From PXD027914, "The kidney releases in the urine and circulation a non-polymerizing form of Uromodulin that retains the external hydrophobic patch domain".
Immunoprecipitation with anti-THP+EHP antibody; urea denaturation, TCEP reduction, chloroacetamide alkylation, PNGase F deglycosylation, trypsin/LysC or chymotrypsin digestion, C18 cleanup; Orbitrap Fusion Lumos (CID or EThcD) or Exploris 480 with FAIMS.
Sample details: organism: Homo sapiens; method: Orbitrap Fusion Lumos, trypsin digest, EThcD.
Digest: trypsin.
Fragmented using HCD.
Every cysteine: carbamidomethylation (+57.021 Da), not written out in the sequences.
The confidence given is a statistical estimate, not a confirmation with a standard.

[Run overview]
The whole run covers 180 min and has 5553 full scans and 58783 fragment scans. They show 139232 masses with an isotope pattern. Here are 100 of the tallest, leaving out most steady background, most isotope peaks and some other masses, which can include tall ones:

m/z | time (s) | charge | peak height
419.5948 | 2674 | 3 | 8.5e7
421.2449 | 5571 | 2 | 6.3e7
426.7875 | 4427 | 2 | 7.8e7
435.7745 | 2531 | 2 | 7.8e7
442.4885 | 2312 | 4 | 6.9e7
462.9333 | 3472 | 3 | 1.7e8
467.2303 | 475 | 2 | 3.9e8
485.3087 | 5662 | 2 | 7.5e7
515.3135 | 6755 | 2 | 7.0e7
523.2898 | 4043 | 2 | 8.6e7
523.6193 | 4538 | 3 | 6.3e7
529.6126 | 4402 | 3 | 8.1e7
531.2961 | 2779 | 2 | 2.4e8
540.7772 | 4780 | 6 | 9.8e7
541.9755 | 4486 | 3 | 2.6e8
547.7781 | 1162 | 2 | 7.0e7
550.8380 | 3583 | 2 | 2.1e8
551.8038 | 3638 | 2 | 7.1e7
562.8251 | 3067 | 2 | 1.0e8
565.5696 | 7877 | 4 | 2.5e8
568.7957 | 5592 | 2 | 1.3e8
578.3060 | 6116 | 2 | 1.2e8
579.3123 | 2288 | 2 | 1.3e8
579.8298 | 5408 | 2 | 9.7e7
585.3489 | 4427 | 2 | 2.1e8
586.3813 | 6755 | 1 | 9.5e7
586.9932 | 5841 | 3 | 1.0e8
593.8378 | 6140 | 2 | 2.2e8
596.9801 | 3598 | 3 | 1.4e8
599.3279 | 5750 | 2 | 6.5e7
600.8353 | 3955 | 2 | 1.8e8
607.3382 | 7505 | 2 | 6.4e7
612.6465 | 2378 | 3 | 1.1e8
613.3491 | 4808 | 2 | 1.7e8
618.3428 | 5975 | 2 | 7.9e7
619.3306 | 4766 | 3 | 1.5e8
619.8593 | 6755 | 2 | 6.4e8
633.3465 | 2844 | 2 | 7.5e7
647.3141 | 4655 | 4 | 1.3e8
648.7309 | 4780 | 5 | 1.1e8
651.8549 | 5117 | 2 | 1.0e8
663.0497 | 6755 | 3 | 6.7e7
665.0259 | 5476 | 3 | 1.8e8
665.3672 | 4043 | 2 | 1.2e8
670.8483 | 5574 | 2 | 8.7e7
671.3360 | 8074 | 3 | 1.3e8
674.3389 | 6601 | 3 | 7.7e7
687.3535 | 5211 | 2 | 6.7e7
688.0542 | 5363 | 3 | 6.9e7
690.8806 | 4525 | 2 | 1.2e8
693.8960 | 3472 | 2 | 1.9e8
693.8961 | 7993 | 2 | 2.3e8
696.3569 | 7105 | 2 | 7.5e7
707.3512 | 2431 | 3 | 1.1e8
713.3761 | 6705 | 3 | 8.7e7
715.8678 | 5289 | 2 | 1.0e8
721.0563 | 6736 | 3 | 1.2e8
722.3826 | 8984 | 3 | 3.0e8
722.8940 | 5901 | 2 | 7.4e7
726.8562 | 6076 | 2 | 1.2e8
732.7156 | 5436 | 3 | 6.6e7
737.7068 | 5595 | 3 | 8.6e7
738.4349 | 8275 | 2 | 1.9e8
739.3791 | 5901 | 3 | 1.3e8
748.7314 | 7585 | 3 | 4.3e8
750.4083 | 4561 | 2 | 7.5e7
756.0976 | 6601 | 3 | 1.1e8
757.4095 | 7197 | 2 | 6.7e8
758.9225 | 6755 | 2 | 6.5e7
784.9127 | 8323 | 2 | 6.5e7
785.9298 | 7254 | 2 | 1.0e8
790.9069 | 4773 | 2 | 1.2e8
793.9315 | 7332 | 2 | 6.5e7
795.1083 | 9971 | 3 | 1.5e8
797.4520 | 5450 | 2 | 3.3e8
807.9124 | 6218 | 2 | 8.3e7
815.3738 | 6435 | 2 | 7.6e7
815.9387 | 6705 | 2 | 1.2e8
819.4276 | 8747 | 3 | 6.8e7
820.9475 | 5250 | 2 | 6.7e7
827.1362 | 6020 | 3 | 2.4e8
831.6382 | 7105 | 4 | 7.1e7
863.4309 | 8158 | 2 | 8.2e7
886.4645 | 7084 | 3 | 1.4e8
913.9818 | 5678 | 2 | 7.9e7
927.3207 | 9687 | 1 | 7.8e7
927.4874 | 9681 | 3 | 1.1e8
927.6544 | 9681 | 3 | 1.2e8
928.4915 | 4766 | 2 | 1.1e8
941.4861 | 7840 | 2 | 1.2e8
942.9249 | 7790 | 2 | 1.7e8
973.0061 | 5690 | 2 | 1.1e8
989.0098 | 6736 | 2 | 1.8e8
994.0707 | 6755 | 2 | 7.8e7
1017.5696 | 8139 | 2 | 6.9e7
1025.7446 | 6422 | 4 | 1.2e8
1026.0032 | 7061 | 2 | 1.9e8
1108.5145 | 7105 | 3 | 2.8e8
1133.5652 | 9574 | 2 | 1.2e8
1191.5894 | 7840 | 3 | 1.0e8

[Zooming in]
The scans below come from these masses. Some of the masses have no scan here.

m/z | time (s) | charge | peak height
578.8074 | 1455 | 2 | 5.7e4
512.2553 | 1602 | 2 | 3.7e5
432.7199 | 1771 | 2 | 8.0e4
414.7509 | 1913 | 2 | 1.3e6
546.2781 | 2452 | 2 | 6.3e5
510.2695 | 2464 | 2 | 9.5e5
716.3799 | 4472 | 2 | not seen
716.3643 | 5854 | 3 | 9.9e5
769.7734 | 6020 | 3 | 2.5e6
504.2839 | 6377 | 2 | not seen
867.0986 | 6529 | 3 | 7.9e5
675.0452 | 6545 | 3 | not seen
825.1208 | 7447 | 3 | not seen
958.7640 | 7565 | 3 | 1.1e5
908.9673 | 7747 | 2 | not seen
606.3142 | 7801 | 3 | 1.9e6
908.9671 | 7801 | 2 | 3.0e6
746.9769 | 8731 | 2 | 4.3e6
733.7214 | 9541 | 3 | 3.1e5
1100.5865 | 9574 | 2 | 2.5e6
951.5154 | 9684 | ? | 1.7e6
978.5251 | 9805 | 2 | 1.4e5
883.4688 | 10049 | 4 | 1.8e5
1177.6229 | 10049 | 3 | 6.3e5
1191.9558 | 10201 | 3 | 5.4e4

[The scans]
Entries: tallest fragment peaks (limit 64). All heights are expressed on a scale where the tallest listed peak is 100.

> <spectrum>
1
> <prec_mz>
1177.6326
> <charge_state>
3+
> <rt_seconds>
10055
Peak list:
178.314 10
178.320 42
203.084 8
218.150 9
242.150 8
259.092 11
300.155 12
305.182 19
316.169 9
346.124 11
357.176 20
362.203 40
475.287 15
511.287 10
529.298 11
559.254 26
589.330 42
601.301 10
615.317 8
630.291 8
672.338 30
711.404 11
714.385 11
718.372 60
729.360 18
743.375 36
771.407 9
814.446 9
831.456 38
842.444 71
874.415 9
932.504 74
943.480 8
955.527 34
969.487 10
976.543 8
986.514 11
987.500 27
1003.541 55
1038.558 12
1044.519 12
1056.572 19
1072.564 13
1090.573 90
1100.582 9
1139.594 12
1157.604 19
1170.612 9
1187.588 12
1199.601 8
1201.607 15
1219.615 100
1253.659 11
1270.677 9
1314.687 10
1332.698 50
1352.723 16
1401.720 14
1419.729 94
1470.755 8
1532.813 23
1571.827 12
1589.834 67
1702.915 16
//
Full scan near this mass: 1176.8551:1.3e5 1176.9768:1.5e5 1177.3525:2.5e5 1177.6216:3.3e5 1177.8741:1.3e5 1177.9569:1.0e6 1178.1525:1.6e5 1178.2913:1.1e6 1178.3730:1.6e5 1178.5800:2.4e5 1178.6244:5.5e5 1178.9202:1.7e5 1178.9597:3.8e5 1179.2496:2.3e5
Ions assigned: 1219.615 -> y12, 1419.729 -> y14, 1090.573 -> y11, 932.504 -> y9, 842.444 -> b8, 1589.834 -> y16, 718.372 -> y7, 1003.541 -> y10, 1332.698 -> y13, 589.330 -> y6, 362.203 -> y4, 831.456 -> y8, 743.375 -> b7, 955.527 -> b9, 672.338 -> b6, 559.254 -> b5, 1532.813 -> y15, 357.176 -> LQD internal, 1056.572 -> b10, 305.182 -> y3, 1702.915 -> y17, 1352.723 -> b14-H2O, 475.287 -> y5, 1201.607 -> y12-H2O, 1401.720 -> y14-H2O, 1072.564 -> y11-H2O, 1571.827 -> y16-H2O, 300.155 -> DIA internal, 1038.558 -> b10-H2O, 346.124 -> SEE internal, 1253.659 -> b13-H2O, 259.092 -> EE internal, 986.514 -> y10-NH3, 1314.687 -> y13-H2O, 601.301 -> y12-H2O^2+, 218.150 -> y2, 316.169 -> b3, 1170.612 -> b12, 814.446 -> a8, 242.150 -> LQ internal, 203.084 -> b2
Assignment: AMLQDIAVLTGGTVISEEIGLSLESATLENLGSAK (90%)

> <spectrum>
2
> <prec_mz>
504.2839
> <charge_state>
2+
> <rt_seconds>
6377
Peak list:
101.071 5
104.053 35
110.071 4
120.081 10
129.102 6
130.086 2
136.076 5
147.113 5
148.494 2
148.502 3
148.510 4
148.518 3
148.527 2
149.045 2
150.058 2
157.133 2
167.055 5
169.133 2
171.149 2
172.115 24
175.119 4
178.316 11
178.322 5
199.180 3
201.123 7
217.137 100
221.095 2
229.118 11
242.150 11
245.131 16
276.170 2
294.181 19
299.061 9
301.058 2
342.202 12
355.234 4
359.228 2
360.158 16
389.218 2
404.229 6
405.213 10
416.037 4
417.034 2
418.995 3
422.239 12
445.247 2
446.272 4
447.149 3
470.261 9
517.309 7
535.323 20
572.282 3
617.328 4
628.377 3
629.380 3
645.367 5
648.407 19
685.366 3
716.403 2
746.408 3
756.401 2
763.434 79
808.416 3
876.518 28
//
Ions assigned: 217.137 -> a2, 763.434 -> y6, 104.053 -> imm. M, 876.518 -> y7, 535.323 -> y4, 648.407 -> y5, 294.181 -> y2, 245.131 -> b2, 360.158 -> b3, 422.239 -> y3, 342.202 -> LDI internal, 229.118 -> LD internal, 242.150 -> LQ internal, 120.081 -> imm. F, 405.213 -> y3-NH3, 470.261 -> DILQ internal, 201.123 -> LD-CO internal, 517.309 -> y4-H2O, 404.229 -> y3-H2O, 129.102 -> y1-H2O, 101.071 -> imm. Q, 147.113 -> y1, 355.234 -> ILQ internal, 746.408 -> y6-NH3, 276.170 -> y2-H2O, 389.218 -> LQF internal, 130.086 -> y1-NH3
Assignment: MLDILQFK (99%)

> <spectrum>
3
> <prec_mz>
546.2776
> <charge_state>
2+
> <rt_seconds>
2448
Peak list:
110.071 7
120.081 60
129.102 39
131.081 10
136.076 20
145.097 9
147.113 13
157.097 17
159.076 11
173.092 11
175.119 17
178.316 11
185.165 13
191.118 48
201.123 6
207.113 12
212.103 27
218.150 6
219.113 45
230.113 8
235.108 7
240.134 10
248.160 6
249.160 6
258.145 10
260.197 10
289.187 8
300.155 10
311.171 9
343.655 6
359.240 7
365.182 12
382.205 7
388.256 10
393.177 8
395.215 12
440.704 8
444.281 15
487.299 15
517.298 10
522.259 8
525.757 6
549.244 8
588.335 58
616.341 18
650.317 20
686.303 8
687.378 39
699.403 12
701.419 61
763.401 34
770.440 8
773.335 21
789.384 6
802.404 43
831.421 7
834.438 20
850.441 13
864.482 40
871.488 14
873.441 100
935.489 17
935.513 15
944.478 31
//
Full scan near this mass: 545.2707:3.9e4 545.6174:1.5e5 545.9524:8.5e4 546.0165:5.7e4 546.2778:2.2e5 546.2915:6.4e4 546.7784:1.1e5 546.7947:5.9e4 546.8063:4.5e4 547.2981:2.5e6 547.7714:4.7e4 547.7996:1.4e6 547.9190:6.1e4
Ions assigned: 873.441 -> y8, 120.081 -> imm. F, 191.118 -> a2, 219.113 -> b2, 802.404 -> y7, 687.378 -> y6, 944.478 -> y9, 616.341 -> y5, 175.119 -> y1, 487.299 -> y4, 359.240 -> y3
Assignment: FAADAEQAIR (99%)

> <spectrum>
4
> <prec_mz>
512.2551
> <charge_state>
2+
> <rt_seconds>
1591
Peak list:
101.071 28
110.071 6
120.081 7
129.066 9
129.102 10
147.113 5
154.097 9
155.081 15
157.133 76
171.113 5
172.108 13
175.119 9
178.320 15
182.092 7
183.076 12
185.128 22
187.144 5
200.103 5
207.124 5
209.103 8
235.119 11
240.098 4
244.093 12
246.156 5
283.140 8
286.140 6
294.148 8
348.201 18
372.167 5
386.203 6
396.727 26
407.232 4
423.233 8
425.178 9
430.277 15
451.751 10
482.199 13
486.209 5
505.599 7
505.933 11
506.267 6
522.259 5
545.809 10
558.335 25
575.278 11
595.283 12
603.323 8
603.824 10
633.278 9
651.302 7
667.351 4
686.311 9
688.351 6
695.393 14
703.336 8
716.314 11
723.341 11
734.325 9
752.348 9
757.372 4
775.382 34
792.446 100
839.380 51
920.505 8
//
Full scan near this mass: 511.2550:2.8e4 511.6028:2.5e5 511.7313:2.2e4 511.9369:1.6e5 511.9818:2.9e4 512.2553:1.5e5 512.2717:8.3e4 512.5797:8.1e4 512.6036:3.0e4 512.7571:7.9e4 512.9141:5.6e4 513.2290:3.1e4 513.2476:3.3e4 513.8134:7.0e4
Ions assigned: 157.133 -> a2, 839.380 -> y7, 775.382 -> y7-CH4SO, 185.128 -> b2, 129.102 -> y1-H2O, 752.348 -> y6, 294.148 -> y2, 651.302 -> y5, 688.351 -> y6-CH4SO, 522.259 -> y4, 147.113 -> y1, 407.232 -> y3
Assignment: AISTEDLM[+15.9949]K (99%)

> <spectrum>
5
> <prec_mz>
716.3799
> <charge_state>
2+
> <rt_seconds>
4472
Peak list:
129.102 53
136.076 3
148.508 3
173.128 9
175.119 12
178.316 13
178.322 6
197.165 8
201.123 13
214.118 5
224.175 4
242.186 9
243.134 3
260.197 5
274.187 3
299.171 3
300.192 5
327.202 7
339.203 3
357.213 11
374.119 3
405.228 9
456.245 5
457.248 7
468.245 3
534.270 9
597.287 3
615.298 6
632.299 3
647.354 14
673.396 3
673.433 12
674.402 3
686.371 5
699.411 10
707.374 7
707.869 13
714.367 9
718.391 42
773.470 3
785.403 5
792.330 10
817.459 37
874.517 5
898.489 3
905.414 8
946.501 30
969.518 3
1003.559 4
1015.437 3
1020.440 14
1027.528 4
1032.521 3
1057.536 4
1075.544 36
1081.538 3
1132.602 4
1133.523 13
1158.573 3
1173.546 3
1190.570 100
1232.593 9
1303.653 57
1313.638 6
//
Ions assigned: 1190.570 -> y10, 1303.653 -> y11, 718.391 -> y6, 817.459 -> y7, 1075.544 -> y9, 946.501 -> y8, 647.354 -> y5, 707.869 -> precursor-NH3^2+, 175.119 -> y1, 357.213 -> b3, 534.270 -> y4, 405.228 -> y3, 714.367 -> b6, 242.186 -> b2, 707.374 -> precursor-H2O^2+, 615.298 -> b5, 785.403 -> b7, 686.371 -> a6, 1027.528 -> b9, 224.175 -> b2-H2O, 1057.536 -> y9-H2O, 898.489 -> b8, 339.203 -> b3-H2O, 597.287 -> b5-H2O, 1158.573 -> b10, 374.119 -> DEE internal, 468.245 -> b4-H2O, 1173.546 -> y10-NH3, 243.134 -> LE internal, 274.187 -> y2
Assignment: KLDEEVALEMVR (99%)

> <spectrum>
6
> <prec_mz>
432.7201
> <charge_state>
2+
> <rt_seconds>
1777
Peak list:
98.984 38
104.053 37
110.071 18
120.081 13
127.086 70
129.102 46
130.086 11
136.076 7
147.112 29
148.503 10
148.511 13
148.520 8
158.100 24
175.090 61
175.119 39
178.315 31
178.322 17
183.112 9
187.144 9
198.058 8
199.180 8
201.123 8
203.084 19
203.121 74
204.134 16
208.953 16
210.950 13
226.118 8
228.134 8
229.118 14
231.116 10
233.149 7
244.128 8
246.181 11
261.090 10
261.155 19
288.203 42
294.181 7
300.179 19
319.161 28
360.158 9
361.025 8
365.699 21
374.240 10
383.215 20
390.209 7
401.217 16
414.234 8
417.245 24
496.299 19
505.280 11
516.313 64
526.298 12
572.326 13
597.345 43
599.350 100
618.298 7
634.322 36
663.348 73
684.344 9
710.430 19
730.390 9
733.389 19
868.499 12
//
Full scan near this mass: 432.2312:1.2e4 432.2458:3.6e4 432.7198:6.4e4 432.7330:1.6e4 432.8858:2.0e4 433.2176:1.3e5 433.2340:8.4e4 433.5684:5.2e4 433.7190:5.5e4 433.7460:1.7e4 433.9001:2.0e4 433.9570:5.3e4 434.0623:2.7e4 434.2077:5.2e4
Ions assigned: 203.121 -> a2, 129.102 -> y1-H2O, 104.053 -> imm. M, 634.322 -> y5, 147.112 -> y1, 733.389 -> y6, 261.155 -> y2, 130.086 -> y1-NH3, 505.280 -> y4, 374.240 -> y3, 231.116 -> b2, 360.158 -> b3, 244.128 -> y2-NH3
Assignment: MVEMLNK (99%)
Probable co-eluting peptide: INDSGTITLAHR/3 at m/z 433.23, with 175.119 -> y1, 228.134 -> b2, 383.215 -> y3, 496.299 -> y4, 597.345 -> y5, 710.430 -> y6, 868.499 -> y8

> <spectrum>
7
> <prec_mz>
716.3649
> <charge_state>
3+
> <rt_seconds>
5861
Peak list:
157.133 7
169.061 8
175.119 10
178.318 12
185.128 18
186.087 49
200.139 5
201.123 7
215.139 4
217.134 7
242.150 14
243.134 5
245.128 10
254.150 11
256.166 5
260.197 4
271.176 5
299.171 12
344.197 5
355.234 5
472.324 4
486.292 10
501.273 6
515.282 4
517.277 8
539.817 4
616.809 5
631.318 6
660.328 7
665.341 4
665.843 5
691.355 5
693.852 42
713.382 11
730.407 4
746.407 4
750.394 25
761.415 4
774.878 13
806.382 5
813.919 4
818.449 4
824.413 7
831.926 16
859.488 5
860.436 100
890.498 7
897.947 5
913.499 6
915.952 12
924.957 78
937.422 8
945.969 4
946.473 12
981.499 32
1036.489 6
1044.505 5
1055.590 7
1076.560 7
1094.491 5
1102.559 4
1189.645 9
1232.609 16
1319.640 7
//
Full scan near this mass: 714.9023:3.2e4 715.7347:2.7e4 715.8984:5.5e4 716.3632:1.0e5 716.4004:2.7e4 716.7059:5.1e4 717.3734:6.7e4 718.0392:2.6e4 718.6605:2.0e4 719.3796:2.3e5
Ions assigned: 860.436 -> y16^2+, 924.957 -> y17^2+, 186.087 -> b2, 693.852 -> y13^2+, 981.499 -> y18^2+, 750.394 -> y14^2+, 185.128 -> AL internal, 831.926 -> y15^2+, 915.952 -> y17-H2O^2+, 299.171 -> b3, 713.382 -> y6-NH3, 175.119 -> y1, 169.061 -> b2-NH3, 157.133 -> AL-CO internal, 501.273 -> y8^2+, 271.176 -> a3, 243.134 -> IE internal, 665.843 -> y12^2+ M+1, 472.324 -> y4, 215.139 -> IE-CO internal, 730.407 -> y6, 665.341 -> y12^2+
Assignment: ANIEGYIGGVGDRDEEALLR (98%)

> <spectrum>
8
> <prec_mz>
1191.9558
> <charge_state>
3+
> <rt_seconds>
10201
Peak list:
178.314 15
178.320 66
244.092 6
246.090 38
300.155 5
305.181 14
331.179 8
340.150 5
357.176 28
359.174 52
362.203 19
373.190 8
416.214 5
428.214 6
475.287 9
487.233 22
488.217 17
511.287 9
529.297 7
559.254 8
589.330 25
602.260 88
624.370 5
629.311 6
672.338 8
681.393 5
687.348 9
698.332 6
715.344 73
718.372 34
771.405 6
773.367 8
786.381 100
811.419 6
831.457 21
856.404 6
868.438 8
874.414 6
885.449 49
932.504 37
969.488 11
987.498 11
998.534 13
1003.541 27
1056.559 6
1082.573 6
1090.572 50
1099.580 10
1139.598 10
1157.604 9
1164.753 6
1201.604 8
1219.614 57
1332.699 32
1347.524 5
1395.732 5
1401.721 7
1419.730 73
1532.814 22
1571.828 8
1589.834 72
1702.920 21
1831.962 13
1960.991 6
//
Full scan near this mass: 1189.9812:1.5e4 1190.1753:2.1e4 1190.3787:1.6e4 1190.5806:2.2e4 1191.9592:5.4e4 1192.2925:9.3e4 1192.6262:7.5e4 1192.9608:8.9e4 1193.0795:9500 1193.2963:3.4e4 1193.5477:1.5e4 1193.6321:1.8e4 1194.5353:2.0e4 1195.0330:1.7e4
Compared with scan 1, the neutral mass is about 42.97 Da heavier. Shared peaks include scan 1's y10, y11, y12, y13, y14, y15, y16 and y17.
Ions assigned: 786.381 -> b7, 602.260 -> b5, 715.344 -> b6, 1419.730 -> y14, 1589.834 -> y16, 1219.614 -> y12, 359.174 -> b3, 1090.572 -> y11, 885.449 -> b8, 246.090 -> b2, 932.504 -> y9, 718.372 -> y7, 1332.699 -> y13, 357.176 -> LQD internal, 1003.541 -> y10, 589.330 -> y6, 1532.814 -> y15, 487.233 -> b4, 1702.920 -> y17, 831.457 -> y8, 362.203 -> y4, 488.217 -> MLQD internal, 305.181 -> y3, 1831.962 -> y18, 998.534 -> b9, 1099.580 -> b10, 475.287 -> y5, 687.348 -> a6, 331.179 -> a3, 1571.828 -> y16-H2O, 1201.604 -> y12-H2O, 373.190 -> MLQ internal, 1401.721 -> y14-H2O, 244.092 -> QD internal, 1960.991 -> y19, 428.214 -> QDIA internal, 1395.732 -> b14-H2O, 300.155 -> DIA internal
Assignment: [+43.0058]-AMLQDIAVLTGGTVISEEIGLSLESATLENLGSAK (90%)

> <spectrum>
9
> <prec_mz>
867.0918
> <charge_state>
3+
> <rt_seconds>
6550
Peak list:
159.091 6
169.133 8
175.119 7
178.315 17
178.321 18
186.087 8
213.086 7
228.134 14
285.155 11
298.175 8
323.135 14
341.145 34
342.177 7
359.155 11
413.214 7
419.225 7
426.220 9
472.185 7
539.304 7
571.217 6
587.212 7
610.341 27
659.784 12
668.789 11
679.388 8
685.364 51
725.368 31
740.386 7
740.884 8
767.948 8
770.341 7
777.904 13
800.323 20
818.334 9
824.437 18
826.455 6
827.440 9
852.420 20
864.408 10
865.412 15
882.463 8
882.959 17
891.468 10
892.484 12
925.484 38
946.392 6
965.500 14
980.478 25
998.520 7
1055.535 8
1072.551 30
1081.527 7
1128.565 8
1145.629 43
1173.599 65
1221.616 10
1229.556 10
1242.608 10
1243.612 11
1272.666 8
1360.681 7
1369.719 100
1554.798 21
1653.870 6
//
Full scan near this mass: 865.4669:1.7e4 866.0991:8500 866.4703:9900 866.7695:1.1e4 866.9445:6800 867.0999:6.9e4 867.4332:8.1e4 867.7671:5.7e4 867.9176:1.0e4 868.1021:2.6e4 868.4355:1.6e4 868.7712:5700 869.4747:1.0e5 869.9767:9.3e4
Ions assigned: 1369.719 -> y12, 1173.599 -> y10, 685.364 -> y12^2+, 925.484 -> y8, 341.145 -> b3-H2O, 725.368 -> y6, 1072.551 -> y9, 610.341 -> y5, 1554.798 -> y14, 800.323 -> b7-H2O, 824.437 -> y7, 882.959 -> y16-NH3^2+, 228.134 -> VQ internal, 777.904 -> y14^2+, 359.155 -> b3, 285.155 -> QVG internal, 891.468 -> y16^2+, 426.220 -> y3, 827.440 -> y15^2+, 818.334 -> b7, 1055.535 -> y19^2+, 882.463 -> y16-H2O^2+, 740.884 -> y13-NH3^2+, 1272.666 -> y11, 186.087 -> GQ internal, 298.175 -> PVT internal, 740.386 -> y13-H2O^2+, 472.185 -> b4-H2O, 413.214 -> QVGQ internal, 175.119 -> y1, 539.304 -> y4, 587.212 -> b5-H2O, 213.086 -> b2-H2O, 342.177 -> NVQ internal, 1653.870 -> y15, 946.392 -> b8
Assignment: ETQMDNVQVGQPVTFTVDALNHR (99%)

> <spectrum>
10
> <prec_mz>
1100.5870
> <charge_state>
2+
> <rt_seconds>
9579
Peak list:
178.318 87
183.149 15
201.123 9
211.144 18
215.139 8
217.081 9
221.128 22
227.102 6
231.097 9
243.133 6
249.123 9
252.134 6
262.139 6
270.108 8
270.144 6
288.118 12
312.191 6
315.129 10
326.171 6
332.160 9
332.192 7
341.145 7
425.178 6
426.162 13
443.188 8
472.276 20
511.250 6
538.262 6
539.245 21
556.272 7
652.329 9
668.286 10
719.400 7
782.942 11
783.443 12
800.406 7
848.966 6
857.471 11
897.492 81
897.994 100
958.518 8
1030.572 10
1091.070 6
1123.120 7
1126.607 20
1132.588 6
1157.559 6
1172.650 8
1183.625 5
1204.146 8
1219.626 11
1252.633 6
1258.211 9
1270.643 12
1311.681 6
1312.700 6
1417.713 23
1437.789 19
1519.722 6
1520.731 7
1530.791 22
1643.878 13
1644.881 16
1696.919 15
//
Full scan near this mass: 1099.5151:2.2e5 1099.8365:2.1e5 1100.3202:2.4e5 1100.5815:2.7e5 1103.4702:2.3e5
Ions assigned: 1417.713 -> y13, 1530.791 -> y14, 539.245 -> b5-NH3, 1644.881 -> y15 M+1, 1643.878 -> y15, 426.162 -> b4-NH3, 1270.643 -> y12, 315.129 -> b3, 652.329 -> b6-NH3, 443.188 -> b4, 556.272 -> b5, 332.192 -> y4, 800.406 -> y8, 1157.559 -> y11, 538.262 -> b5-H2O, 1252.633 -> y12-H2O, 1091.070 -> precursor-H2O^2+, 425.178 -> b4-H2O
Assignment: QEGQIILFIDELHTMVGAGK as its M+1 isotope (90%)

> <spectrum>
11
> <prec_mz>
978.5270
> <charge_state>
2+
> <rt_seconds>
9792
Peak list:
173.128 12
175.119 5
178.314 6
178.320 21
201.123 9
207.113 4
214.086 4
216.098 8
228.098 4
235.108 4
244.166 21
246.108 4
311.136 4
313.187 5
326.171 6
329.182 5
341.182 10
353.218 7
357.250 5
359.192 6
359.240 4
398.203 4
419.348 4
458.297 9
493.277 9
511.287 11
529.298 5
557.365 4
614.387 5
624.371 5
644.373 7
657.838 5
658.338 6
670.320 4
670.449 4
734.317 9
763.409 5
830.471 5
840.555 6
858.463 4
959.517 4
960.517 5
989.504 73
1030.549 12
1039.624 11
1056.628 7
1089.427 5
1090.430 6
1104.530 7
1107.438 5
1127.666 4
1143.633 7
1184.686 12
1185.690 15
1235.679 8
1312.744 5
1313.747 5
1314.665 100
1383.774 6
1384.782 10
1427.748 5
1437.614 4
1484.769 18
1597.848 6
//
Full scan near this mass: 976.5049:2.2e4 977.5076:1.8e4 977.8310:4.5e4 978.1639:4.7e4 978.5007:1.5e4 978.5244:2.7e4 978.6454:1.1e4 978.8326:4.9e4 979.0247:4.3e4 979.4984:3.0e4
Ions assigned: 1314.665 -> y12, 989.504 -> y9, 1484.769 -> y14, 173.128 -> SI-CO internal, 511.287 -> b6-H2O, 341.182 -> b4-H2O, 201.123 -> SI internal, 1104.530 -> y10, 1597.848 -> y15, 326.171 -> PLD internal, 359.192 -> b4, 658.338 -> y12^2+ M+1, 763.409 -> y7, 529.298 -> b6, 1427.748 -> y13, 657.838 -> y12^2+, 175.119 -> y1, 624.371 -> b7-H2O, 228.098 -> b3-H2O, 359.240 -> y3, 246.108 -> b3
Assignment: SASILGLPLDPEGAFEIAR (99%)
Probable co-eluting peptide: FM[+15.9949]GPEGVGNDSISQIAQGASEGLLVTLPK/3 at m/z 977.83, with 244.166 -> y2, 357.250 -> y3, 458.297 -> y4, 557.365 -> y5, 670.449 -> y6, 734.317 -> b7, 840.555 -> y8, 1056.628 -> y10, 1107.438 -> b11, 1127.666 -> y11, 1184.686 -> y12, 1312.744 -> y13, 1383.774 -> y14

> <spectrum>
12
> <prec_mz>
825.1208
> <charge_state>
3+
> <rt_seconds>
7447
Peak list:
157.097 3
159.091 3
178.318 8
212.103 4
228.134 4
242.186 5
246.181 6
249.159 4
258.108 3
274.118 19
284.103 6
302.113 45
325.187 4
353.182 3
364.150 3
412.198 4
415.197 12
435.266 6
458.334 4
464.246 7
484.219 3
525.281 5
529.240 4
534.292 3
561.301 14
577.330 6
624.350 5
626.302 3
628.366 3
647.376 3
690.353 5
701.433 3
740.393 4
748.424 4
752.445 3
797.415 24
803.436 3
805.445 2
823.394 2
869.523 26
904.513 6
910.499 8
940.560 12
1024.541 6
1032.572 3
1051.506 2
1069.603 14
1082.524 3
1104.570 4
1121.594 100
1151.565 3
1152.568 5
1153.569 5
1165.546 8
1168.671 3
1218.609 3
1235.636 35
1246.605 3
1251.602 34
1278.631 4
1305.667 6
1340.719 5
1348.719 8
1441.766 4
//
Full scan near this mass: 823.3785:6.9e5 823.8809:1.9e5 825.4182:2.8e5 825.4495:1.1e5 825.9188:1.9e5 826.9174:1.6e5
Ions assigned: 869.523 -> y8, 1069.603 -> y10, 940.560 -> y9, 904.513 -> b8, 1305.667 -> b12, 246.181 -> y2, 435.266 -> y8^2+, 525.281 -> PAGWI internal, 1340.719 -> y13, 624.350 -> PAGWIV internal, 748.424 -> b6, 1441.766 -> y14, 249.159 -> a2, 412.198 -> PAGW internal, 458.334 -> y4, 1168.671 -> y11, 701.433 -> y6, 647.376 -> b5, 1032.572 -> b9, 159.091 -> imm. W, 534.292 -> b4, 805.445 -> b7
Assignment: LYKELTGVQTGDVEAPAGWIVKV (99%)
Probable co-eluting peptide: DWLNPNLGYITTSR/2 at m/z 825.42, with 302.113 -> b2, 415.197 -> b3, 464.246 -> y4, 529.240 -> b4, 577.330 -> y5, 740.393 -> y6, 797.415 -> y7, 910.499 -> y8, 1024.541 -> y9, 1121.594 -> y10, 1235.636 -> y11, 1348.719 -> y12

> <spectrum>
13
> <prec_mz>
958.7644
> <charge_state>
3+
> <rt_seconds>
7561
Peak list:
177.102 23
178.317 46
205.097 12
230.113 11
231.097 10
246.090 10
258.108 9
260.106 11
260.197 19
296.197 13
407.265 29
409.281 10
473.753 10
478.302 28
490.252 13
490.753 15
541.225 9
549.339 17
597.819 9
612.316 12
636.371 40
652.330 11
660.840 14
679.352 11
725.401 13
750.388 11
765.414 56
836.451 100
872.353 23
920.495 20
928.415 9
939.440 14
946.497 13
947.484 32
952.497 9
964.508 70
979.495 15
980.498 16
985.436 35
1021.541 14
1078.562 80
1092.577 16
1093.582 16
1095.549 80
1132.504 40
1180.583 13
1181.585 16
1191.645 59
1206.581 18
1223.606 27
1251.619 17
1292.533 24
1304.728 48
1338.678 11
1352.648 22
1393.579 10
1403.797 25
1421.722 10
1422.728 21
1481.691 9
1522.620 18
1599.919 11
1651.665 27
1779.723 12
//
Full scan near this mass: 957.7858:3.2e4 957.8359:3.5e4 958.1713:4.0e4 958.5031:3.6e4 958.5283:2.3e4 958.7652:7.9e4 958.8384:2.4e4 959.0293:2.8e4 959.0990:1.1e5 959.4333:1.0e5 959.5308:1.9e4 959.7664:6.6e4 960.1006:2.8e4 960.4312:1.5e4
Ions assigned: 836.451 -> y8, 1095.549 -> y10, 964.508 -> y9, 765.414 -> y7, 636.371 -> y6, 1132.504 -> b10, 985.436 -> b9, 947.484 -> y9-NH3, 407.265 -> y3, 478.302 -> y4, 1223.606 -> y11, 1651.665 -> b14, 1292.533 -> b11, 872.353 -> b8, 177.102 -> a2, 1352.648 -> y12, 260.197 -> y2, 1522.620 -> b13, 1206.581 -> y11-NH3, 549.339 -> y5, 946.497 -> y9-H2O, 1779.723 -> b15, 205.097 -> b2, 260.106 -> QM internal, 230.113 -> TQ internal, 1393.579 -> b12, 231.097 -> TE internal, 473.753 -> y9-H2O^2+, 258.108 -> EQ internal, 1481.691 -> y13
Assignment: GFTQDDAHIFCTEEQMQAESAAFIK (99%)
Probable co-eluting peptide: HGALLNSSQALTSGLGLALQTADFKDDK/3 at m/z 957.84, with 652.330 -> y5, 939.440 -> y8, 979.495 -> b10, 1092.577 -> b11, 1180.583 -> y10, 1251.619 -> y11, 1421.722 -> y13

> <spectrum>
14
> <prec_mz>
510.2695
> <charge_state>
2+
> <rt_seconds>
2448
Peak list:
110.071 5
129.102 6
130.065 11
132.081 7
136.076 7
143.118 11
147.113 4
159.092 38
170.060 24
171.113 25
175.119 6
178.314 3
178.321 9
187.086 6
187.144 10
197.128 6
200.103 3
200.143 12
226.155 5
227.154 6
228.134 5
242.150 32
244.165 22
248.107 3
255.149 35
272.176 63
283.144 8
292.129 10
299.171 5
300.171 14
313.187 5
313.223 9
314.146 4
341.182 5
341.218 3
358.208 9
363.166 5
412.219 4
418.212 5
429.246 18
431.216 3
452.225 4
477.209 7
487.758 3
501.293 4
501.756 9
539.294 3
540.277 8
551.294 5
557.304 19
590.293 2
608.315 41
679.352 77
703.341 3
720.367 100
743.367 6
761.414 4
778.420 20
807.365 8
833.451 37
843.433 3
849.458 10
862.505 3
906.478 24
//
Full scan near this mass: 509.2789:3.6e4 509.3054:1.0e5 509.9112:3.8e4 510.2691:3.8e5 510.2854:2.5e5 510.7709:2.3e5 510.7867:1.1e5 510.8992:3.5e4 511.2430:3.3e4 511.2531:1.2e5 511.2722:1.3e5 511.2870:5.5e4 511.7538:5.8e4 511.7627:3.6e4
Ions assigned: 720.367 -> y6, 272.176 -> a2, 159.092 -> imm. W, 833.451 -> y7, 244.165 -> y2, 557.304 -> y5, 429.246 -> y4, 300.171 -> b2, 292.129 -> YQ internal, 358.208 -> y3, 501.756 -> precursor-NH3^2+, 540.277 -> y5-NH3, 477.209 -> YQAN internal, 136.076 -> imm. Y, 129.102 -> y1-H2O, 226.155 -> y2-H2O, 341.182 -> y3-NH3, 363.166 -> YQA internal, 412.219 -> y4-NH3, 147.113 -> y1, 314.146 -> QAN internal, 200.103 -> QA internal, 703.341 -> y6-NH3
Assignment: WLYQANPK (99%)
Probable co-eluting peptide: LGAVAGVNYR/2 at m/z 510.29, with 171.113 -> b2, 175.119 -> y1, 242.150 -> b3, 341.218 -> b4, 452.225 -> y3, 551.294 -> y4, 608.315 -> y5, 679.352 -> y6, 778.420 -> y7, 849.458 -> y8, 906.478 -> y9

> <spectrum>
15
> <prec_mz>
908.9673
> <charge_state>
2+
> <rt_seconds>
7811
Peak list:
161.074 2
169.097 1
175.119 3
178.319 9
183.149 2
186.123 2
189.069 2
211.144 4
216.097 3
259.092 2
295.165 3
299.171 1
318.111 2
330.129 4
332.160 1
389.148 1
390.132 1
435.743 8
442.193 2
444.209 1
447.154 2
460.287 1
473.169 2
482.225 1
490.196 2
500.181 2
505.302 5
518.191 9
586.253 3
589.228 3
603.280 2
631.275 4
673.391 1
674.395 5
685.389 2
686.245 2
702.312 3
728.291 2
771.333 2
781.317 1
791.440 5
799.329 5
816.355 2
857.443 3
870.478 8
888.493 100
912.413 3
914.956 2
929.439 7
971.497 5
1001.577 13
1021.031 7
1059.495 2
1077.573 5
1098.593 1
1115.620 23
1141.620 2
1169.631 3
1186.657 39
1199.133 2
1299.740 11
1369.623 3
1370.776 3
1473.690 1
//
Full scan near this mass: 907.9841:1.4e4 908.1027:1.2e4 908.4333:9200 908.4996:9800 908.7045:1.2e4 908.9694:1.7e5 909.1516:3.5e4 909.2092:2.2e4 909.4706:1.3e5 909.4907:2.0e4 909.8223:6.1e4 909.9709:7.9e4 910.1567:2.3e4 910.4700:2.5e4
Ions assigned: 888.493 -> y8, 1186.657 -> y11, 1115.620 -> y10, 1001.577 -> y9, 1299.740 -> y12, 518.191 -> b5, 870.478 -> y8-H2O, 435.743 -> y8-H2O^2+, 929.439 -> b9, 791.440 -> y7, 799.329 -> b8-NH3, 631.275 -> b6, 330.129 -> EEA internal, 211.144 -> LP internal, 1370.776 -> y13, 912.413 -> b9-NH3, 702.312 -> b7, 175.119 -> y1, 1169.631 -> y11-NH3, 183.149 -> LP-CO internal, 189.069 -> b2, 318.111 -> b3, 259.092 -> EE internal, 816.355 -> b8, 447.154 -> b4, 490.196 -> a5, 500.181 -> b5-H2O, 603.280 -> a6, 161.074 -> a2, 1098.593 -> y10-NH3, 390.132 -> MEE internal, 460.287 -> y4, 299.171 -> IAN internal, 332.160 -> PSF internal
Assignment: GMEEAIANLPPSFATLR (99%)

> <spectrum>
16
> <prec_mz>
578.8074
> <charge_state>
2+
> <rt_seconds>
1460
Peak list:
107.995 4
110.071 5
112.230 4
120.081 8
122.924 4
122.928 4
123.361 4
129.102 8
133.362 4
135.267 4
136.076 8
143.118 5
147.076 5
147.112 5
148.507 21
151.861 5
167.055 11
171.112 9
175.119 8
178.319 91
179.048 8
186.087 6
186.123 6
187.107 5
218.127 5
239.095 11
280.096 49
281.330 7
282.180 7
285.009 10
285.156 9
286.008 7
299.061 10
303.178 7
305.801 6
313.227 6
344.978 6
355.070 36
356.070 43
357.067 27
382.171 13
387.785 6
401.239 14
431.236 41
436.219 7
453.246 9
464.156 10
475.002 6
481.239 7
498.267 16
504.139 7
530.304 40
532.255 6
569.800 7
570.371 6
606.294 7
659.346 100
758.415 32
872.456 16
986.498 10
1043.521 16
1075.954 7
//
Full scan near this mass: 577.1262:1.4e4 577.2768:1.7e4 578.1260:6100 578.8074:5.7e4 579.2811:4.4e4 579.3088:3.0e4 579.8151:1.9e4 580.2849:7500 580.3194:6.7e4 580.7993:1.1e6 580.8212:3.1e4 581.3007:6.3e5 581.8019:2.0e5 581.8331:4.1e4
Ions assigned: 659.346 -> y7, 431.236 -> y5, 530.304 -> y6, 758.415 -> y8, 1043.521 -> y11, 498.267 -> b5, 872.456 -> y9, 382.171 -> b4-NH3, 986.498 -> y10, 171.112 -> b2, 285.156 -> b3, 175.119 -> y1, 303.178 -> y3, 569.800 -> precursor-H2O^2+, 481.239 -> b5-NH3, 186.087 -> GAG internal, 143.118 -> a2
Assignment: LGNNVEVGAGAR (99%)

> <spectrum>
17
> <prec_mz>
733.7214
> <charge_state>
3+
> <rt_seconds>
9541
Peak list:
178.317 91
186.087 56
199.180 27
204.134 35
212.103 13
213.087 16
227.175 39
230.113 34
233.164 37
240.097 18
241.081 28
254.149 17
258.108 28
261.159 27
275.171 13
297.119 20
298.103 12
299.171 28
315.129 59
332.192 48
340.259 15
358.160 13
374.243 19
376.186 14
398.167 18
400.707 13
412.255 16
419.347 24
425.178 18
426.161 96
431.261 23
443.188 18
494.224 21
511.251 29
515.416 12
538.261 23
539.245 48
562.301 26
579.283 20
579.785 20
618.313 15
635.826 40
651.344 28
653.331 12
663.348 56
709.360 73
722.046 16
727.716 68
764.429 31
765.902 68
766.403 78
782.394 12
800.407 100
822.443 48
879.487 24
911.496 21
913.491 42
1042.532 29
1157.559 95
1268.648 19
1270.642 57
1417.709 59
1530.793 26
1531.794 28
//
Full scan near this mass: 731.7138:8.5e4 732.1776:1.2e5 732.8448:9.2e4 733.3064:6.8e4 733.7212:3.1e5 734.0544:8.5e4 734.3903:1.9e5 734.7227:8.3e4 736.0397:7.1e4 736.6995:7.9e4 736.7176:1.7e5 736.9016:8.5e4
Ions assigned: 800.407 -> y8, 426.161 -> b4-NH3, 1157.559 -> y11, 766.403 -> y14^2+ M+1, 709.360 -> y13^2+, 765.902 -> y14^2+, 727.716 -> precursor-H2O^3+, 1417.709 -> y13, 315.129 -> b3, 1270.642 -> y12, 186.087 -> GQ internal, 663.348 -> y7, 822.443 -> y15^2+, 332.192 -> y4, 539.245 -> b5-NH3, 913.491 -> y9, 635.826 -> y12^2+, 227.175 -> II internal, 233.164 -> LF-CO internal, 204.134 -> y2, 230.113 -> a2, 764.429 -> b7-H2O, 1042.532 -> y10, 241.081 -> b2-NH3, 299.171 -> GQI internal, 651.344 -> b6-H2O, 258.108 -> b2, 1531.794 -> y14 M+1, 261.159 -> LF internal, 199.180 -> II-CO internal, 1530.793 -> y14, 562.301 -> y6, 431.261 -> y5, 538.261 -> b5-H2O, 911.496 -> b8-H2O, 579.283 -> y11^2+, 579.785 -> y11^2+ M+1, 297.119 -> b3-H2O, 374.243 -> ILF internal, 1268.648 -> b11-H2O, 240.097 -> b2-H2O, 425.178 -> b4-H2O, 443.188 -> b4, 412.255 -> GQII internal, 340.259 -> IIL internal, 376.186 -> FID internal, 400.707 -> y8^2+, 358.160 -> IDE internal, 275.171 -> y3, 782.394 -> y8-H2O, 298.103 -> b3-NH3
Assignment: QEGQIILFIDELHTMVGAGK (99%)

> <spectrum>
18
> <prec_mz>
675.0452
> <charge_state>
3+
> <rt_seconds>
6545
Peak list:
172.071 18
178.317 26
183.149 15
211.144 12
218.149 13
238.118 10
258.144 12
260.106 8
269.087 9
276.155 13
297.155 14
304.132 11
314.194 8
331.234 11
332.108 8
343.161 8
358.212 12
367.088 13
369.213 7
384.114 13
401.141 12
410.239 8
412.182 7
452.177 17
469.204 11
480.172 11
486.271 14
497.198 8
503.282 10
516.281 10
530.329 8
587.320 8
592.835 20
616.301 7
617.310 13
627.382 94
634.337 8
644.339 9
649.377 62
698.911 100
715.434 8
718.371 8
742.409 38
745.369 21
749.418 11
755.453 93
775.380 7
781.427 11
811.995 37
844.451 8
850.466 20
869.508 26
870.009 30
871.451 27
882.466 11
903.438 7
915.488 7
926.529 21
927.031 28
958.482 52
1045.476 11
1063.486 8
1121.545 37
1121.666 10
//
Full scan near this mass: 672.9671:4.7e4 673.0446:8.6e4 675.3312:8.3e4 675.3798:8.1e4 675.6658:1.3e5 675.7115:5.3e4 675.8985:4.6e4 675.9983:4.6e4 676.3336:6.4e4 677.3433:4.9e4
Ions assigned: 698.911 -> y13^2+, 755.453 -> y14^2+, 649.377 -> y12^2+, 811.995 -> y15^2+, 870.009 -> y16^2+ M+1, 927.031 -> y17^2+ M+1, 869.508 -> y16^2+, 926.529 -> y17^2+, 592.835 -> y11^2+, 172.071 -> b2, 276.155 -> y2, 384.114 -> b4-NH3, 258.144 -> y2-H2O, 401.141 -> b4, 503.282 -> y5, 269.087 -> b3-NH3, 715.434 -> y7, 497.198 -> b5-NH3, 343.161 -> NDL internal
Assignment: GNNDLLVITRPDVIGGIEK (50%); alternatively GNNDLLVLTRPDVIGGIEK (50%)
I/L variants: identical fragment masses.
Probable co-eluting peptide: ASPLFAGMQYSEDPAQIAK/3 at m/z 675.33, with 218.149 -> y2, 331.234 -> y3, 369.213 -> b4, 516.281 -> b5, 530.329 -> y5, 587.320 -> b6, 627.382 -> y6, 644.339 -> b7, 742.409 -> y7, 775.380 -> b8, 871.451 -> y8, 903.438 -> b9, 958.482 -> y9, 1121.545 -> y10

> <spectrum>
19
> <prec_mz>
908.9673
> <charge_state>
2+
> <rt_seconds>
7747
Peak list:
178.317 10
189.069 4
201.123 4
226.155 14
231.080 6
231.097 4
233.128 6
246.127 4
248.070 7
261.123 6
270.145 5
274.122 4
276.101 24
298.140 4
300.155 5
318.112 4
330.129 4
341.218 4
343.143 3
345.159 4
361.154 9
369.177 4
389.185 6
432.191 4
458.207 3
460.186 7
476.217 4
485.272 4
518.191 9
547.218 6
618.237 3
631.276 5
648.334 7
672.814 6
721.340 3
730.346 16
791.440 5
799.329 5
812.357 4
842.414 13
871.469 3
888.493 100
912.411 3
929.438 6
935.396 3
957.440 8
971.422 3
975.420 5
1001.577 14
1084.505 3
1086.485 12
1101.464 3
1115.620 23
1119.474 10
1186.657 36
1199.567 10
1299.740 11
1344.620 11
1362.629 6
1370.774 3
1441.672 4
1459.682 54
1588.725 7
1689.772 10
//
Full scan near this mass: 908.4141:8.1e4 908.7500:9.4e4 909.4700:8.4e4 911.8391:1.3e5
The same precursor as scan 15. Recurring here: that scan's b9, y7, y8, y9, y10, y11, y12 and y13.
Ions assigned: 888.493 -> y8, 1186.657 -> y11, 1115.620 -> y10, 1001.577 -> y9, 1299.740 -> y12, 518.191 -> b5, 929.438 -> b9, 791.440 -> y7, 799.329 -> b8-NH3, 631.276 -> b6, 330.129 -> EEA internal, 318.112 -> b3, 189.069 -> b2, 871.469 -> y8-NH3, 912.411 -> b9-NH3, 1370.774 -> y13
Assignment: GMEEAIANLPPSFATLR (98%)

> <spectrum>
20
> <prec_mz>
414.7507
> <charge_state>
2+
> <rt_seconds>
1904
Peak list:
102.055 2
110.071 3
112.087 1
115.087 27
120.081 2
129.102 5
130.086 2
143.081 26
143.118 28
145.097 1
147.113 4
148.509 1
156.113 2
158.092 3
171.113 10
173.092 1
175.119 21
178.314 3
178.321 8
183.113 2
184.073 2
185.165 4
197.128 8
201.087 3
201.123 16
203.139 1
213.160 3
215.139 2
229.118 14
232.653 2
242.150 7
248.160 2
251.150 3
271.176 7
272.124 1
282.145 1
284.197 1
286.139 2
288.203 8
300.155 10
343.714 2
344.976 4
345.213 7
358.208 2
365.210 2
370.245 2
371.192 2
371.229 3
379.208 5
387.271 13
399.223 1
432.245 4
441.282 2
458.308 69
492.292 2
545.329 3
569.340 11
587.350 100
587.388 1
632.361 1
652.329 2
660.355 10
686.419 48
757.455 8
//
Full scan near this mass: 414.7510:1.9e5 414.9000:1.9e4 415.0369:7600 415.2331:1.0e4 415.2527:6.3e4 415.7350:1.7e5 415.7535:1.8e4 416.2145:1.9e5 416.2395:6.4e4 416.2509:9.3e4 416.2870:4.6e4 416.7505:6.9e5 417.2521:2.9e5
Ions assigned: 587.350 -> y5, 458.308 -> y4, 686.419 -> y6, 143.118 -> AV-CO internal, 115.087 -> a2, 143.081 -> b2, 175.119 -> y1, 201.123 -> VE-CO internal, 229.118 -> VE internal, 387.271 -> y3, 569.340 -> y5-H2O, 300.155 -> AVE internal, 171.113 -> AV internal, 757.455 -> y7, 288.203 -> y2, 242.150 -> b3, 271.176 -> y2-NH3, 185.165 -> VL-CO internal, 158.092 -> y1-NH3, 201.087 -> EA internal, 213.160 -> VL internal, 102.055 -> imm. E, 343.714 -> y6^2+, 441.282 -> y4-NH3, 371.192 -> b4, 370.245 -> y3-NH3, 399.223 -> VEAV internal, 284.197 -> AVL internal, 112.087 -> imm. R-NH3, 173.092 -> EA-CO internal, 282.145 -> AVE-H2O internal
Assignment: AAVEAVLR (99%)

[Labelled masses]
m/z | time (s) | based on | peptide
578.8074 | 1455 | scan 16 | LGNNVEVGAGAR
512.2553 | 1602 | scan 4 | AISTEDLM[+15.9949]K
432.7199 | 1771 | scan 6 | MVEMLNK
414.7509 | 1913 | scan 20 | AAVEAVLR
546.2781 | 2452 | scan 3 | FAADAEQAIR
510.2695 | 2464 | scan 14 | WLYQANPK
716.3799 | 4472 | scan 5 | KLDEEVALEMVR
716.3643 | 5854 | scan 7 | ANIEGYIGGVGDRDEEALLR
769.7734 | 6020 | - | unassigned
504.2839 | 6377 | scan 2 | MLDILQFK
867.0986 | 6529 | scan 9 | ETQMDNVQVGQPVTFTVDALNHR
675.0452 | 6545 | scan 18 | GNNDLLVITRPDVIGGIEK (I or L uncertain)
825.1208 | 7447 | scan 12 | LYKELTGVQTGDVEAPAGWIVKV
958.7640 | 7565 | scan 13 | GFTQDDAHIFCTEEQMQAESAAFIK
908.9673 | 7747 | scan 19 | GMEEAIANLPPSFATLR
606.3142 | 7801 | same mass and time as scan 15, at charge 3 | GMEEAIANLPPSFATLR
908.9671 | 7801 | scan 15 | GMEEAIANLPPSFATLR
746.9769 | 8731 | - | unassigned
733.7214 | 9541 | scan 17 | QEGQIILFIDELHTMVGAGK
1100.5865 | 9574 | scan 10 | QEGQIILFIDELHTMVGAGK as its M+1 isotope
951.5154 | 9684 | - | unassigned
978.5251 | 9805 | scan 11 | SASILGLPLDPEGAFEIAR
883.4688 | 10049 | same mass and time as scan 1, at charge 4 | AMLQDIAVLTGGTVISEEIGLSLESATLENLGSAK
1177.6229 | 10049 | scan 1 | AMLQDIAVLTGGTVISEEIGLSLESATLENLGSAK
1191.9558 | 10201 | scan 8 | [+43.0058]-AMLQDIAVLTGGTVISEEIGLSLESATLENLGSAK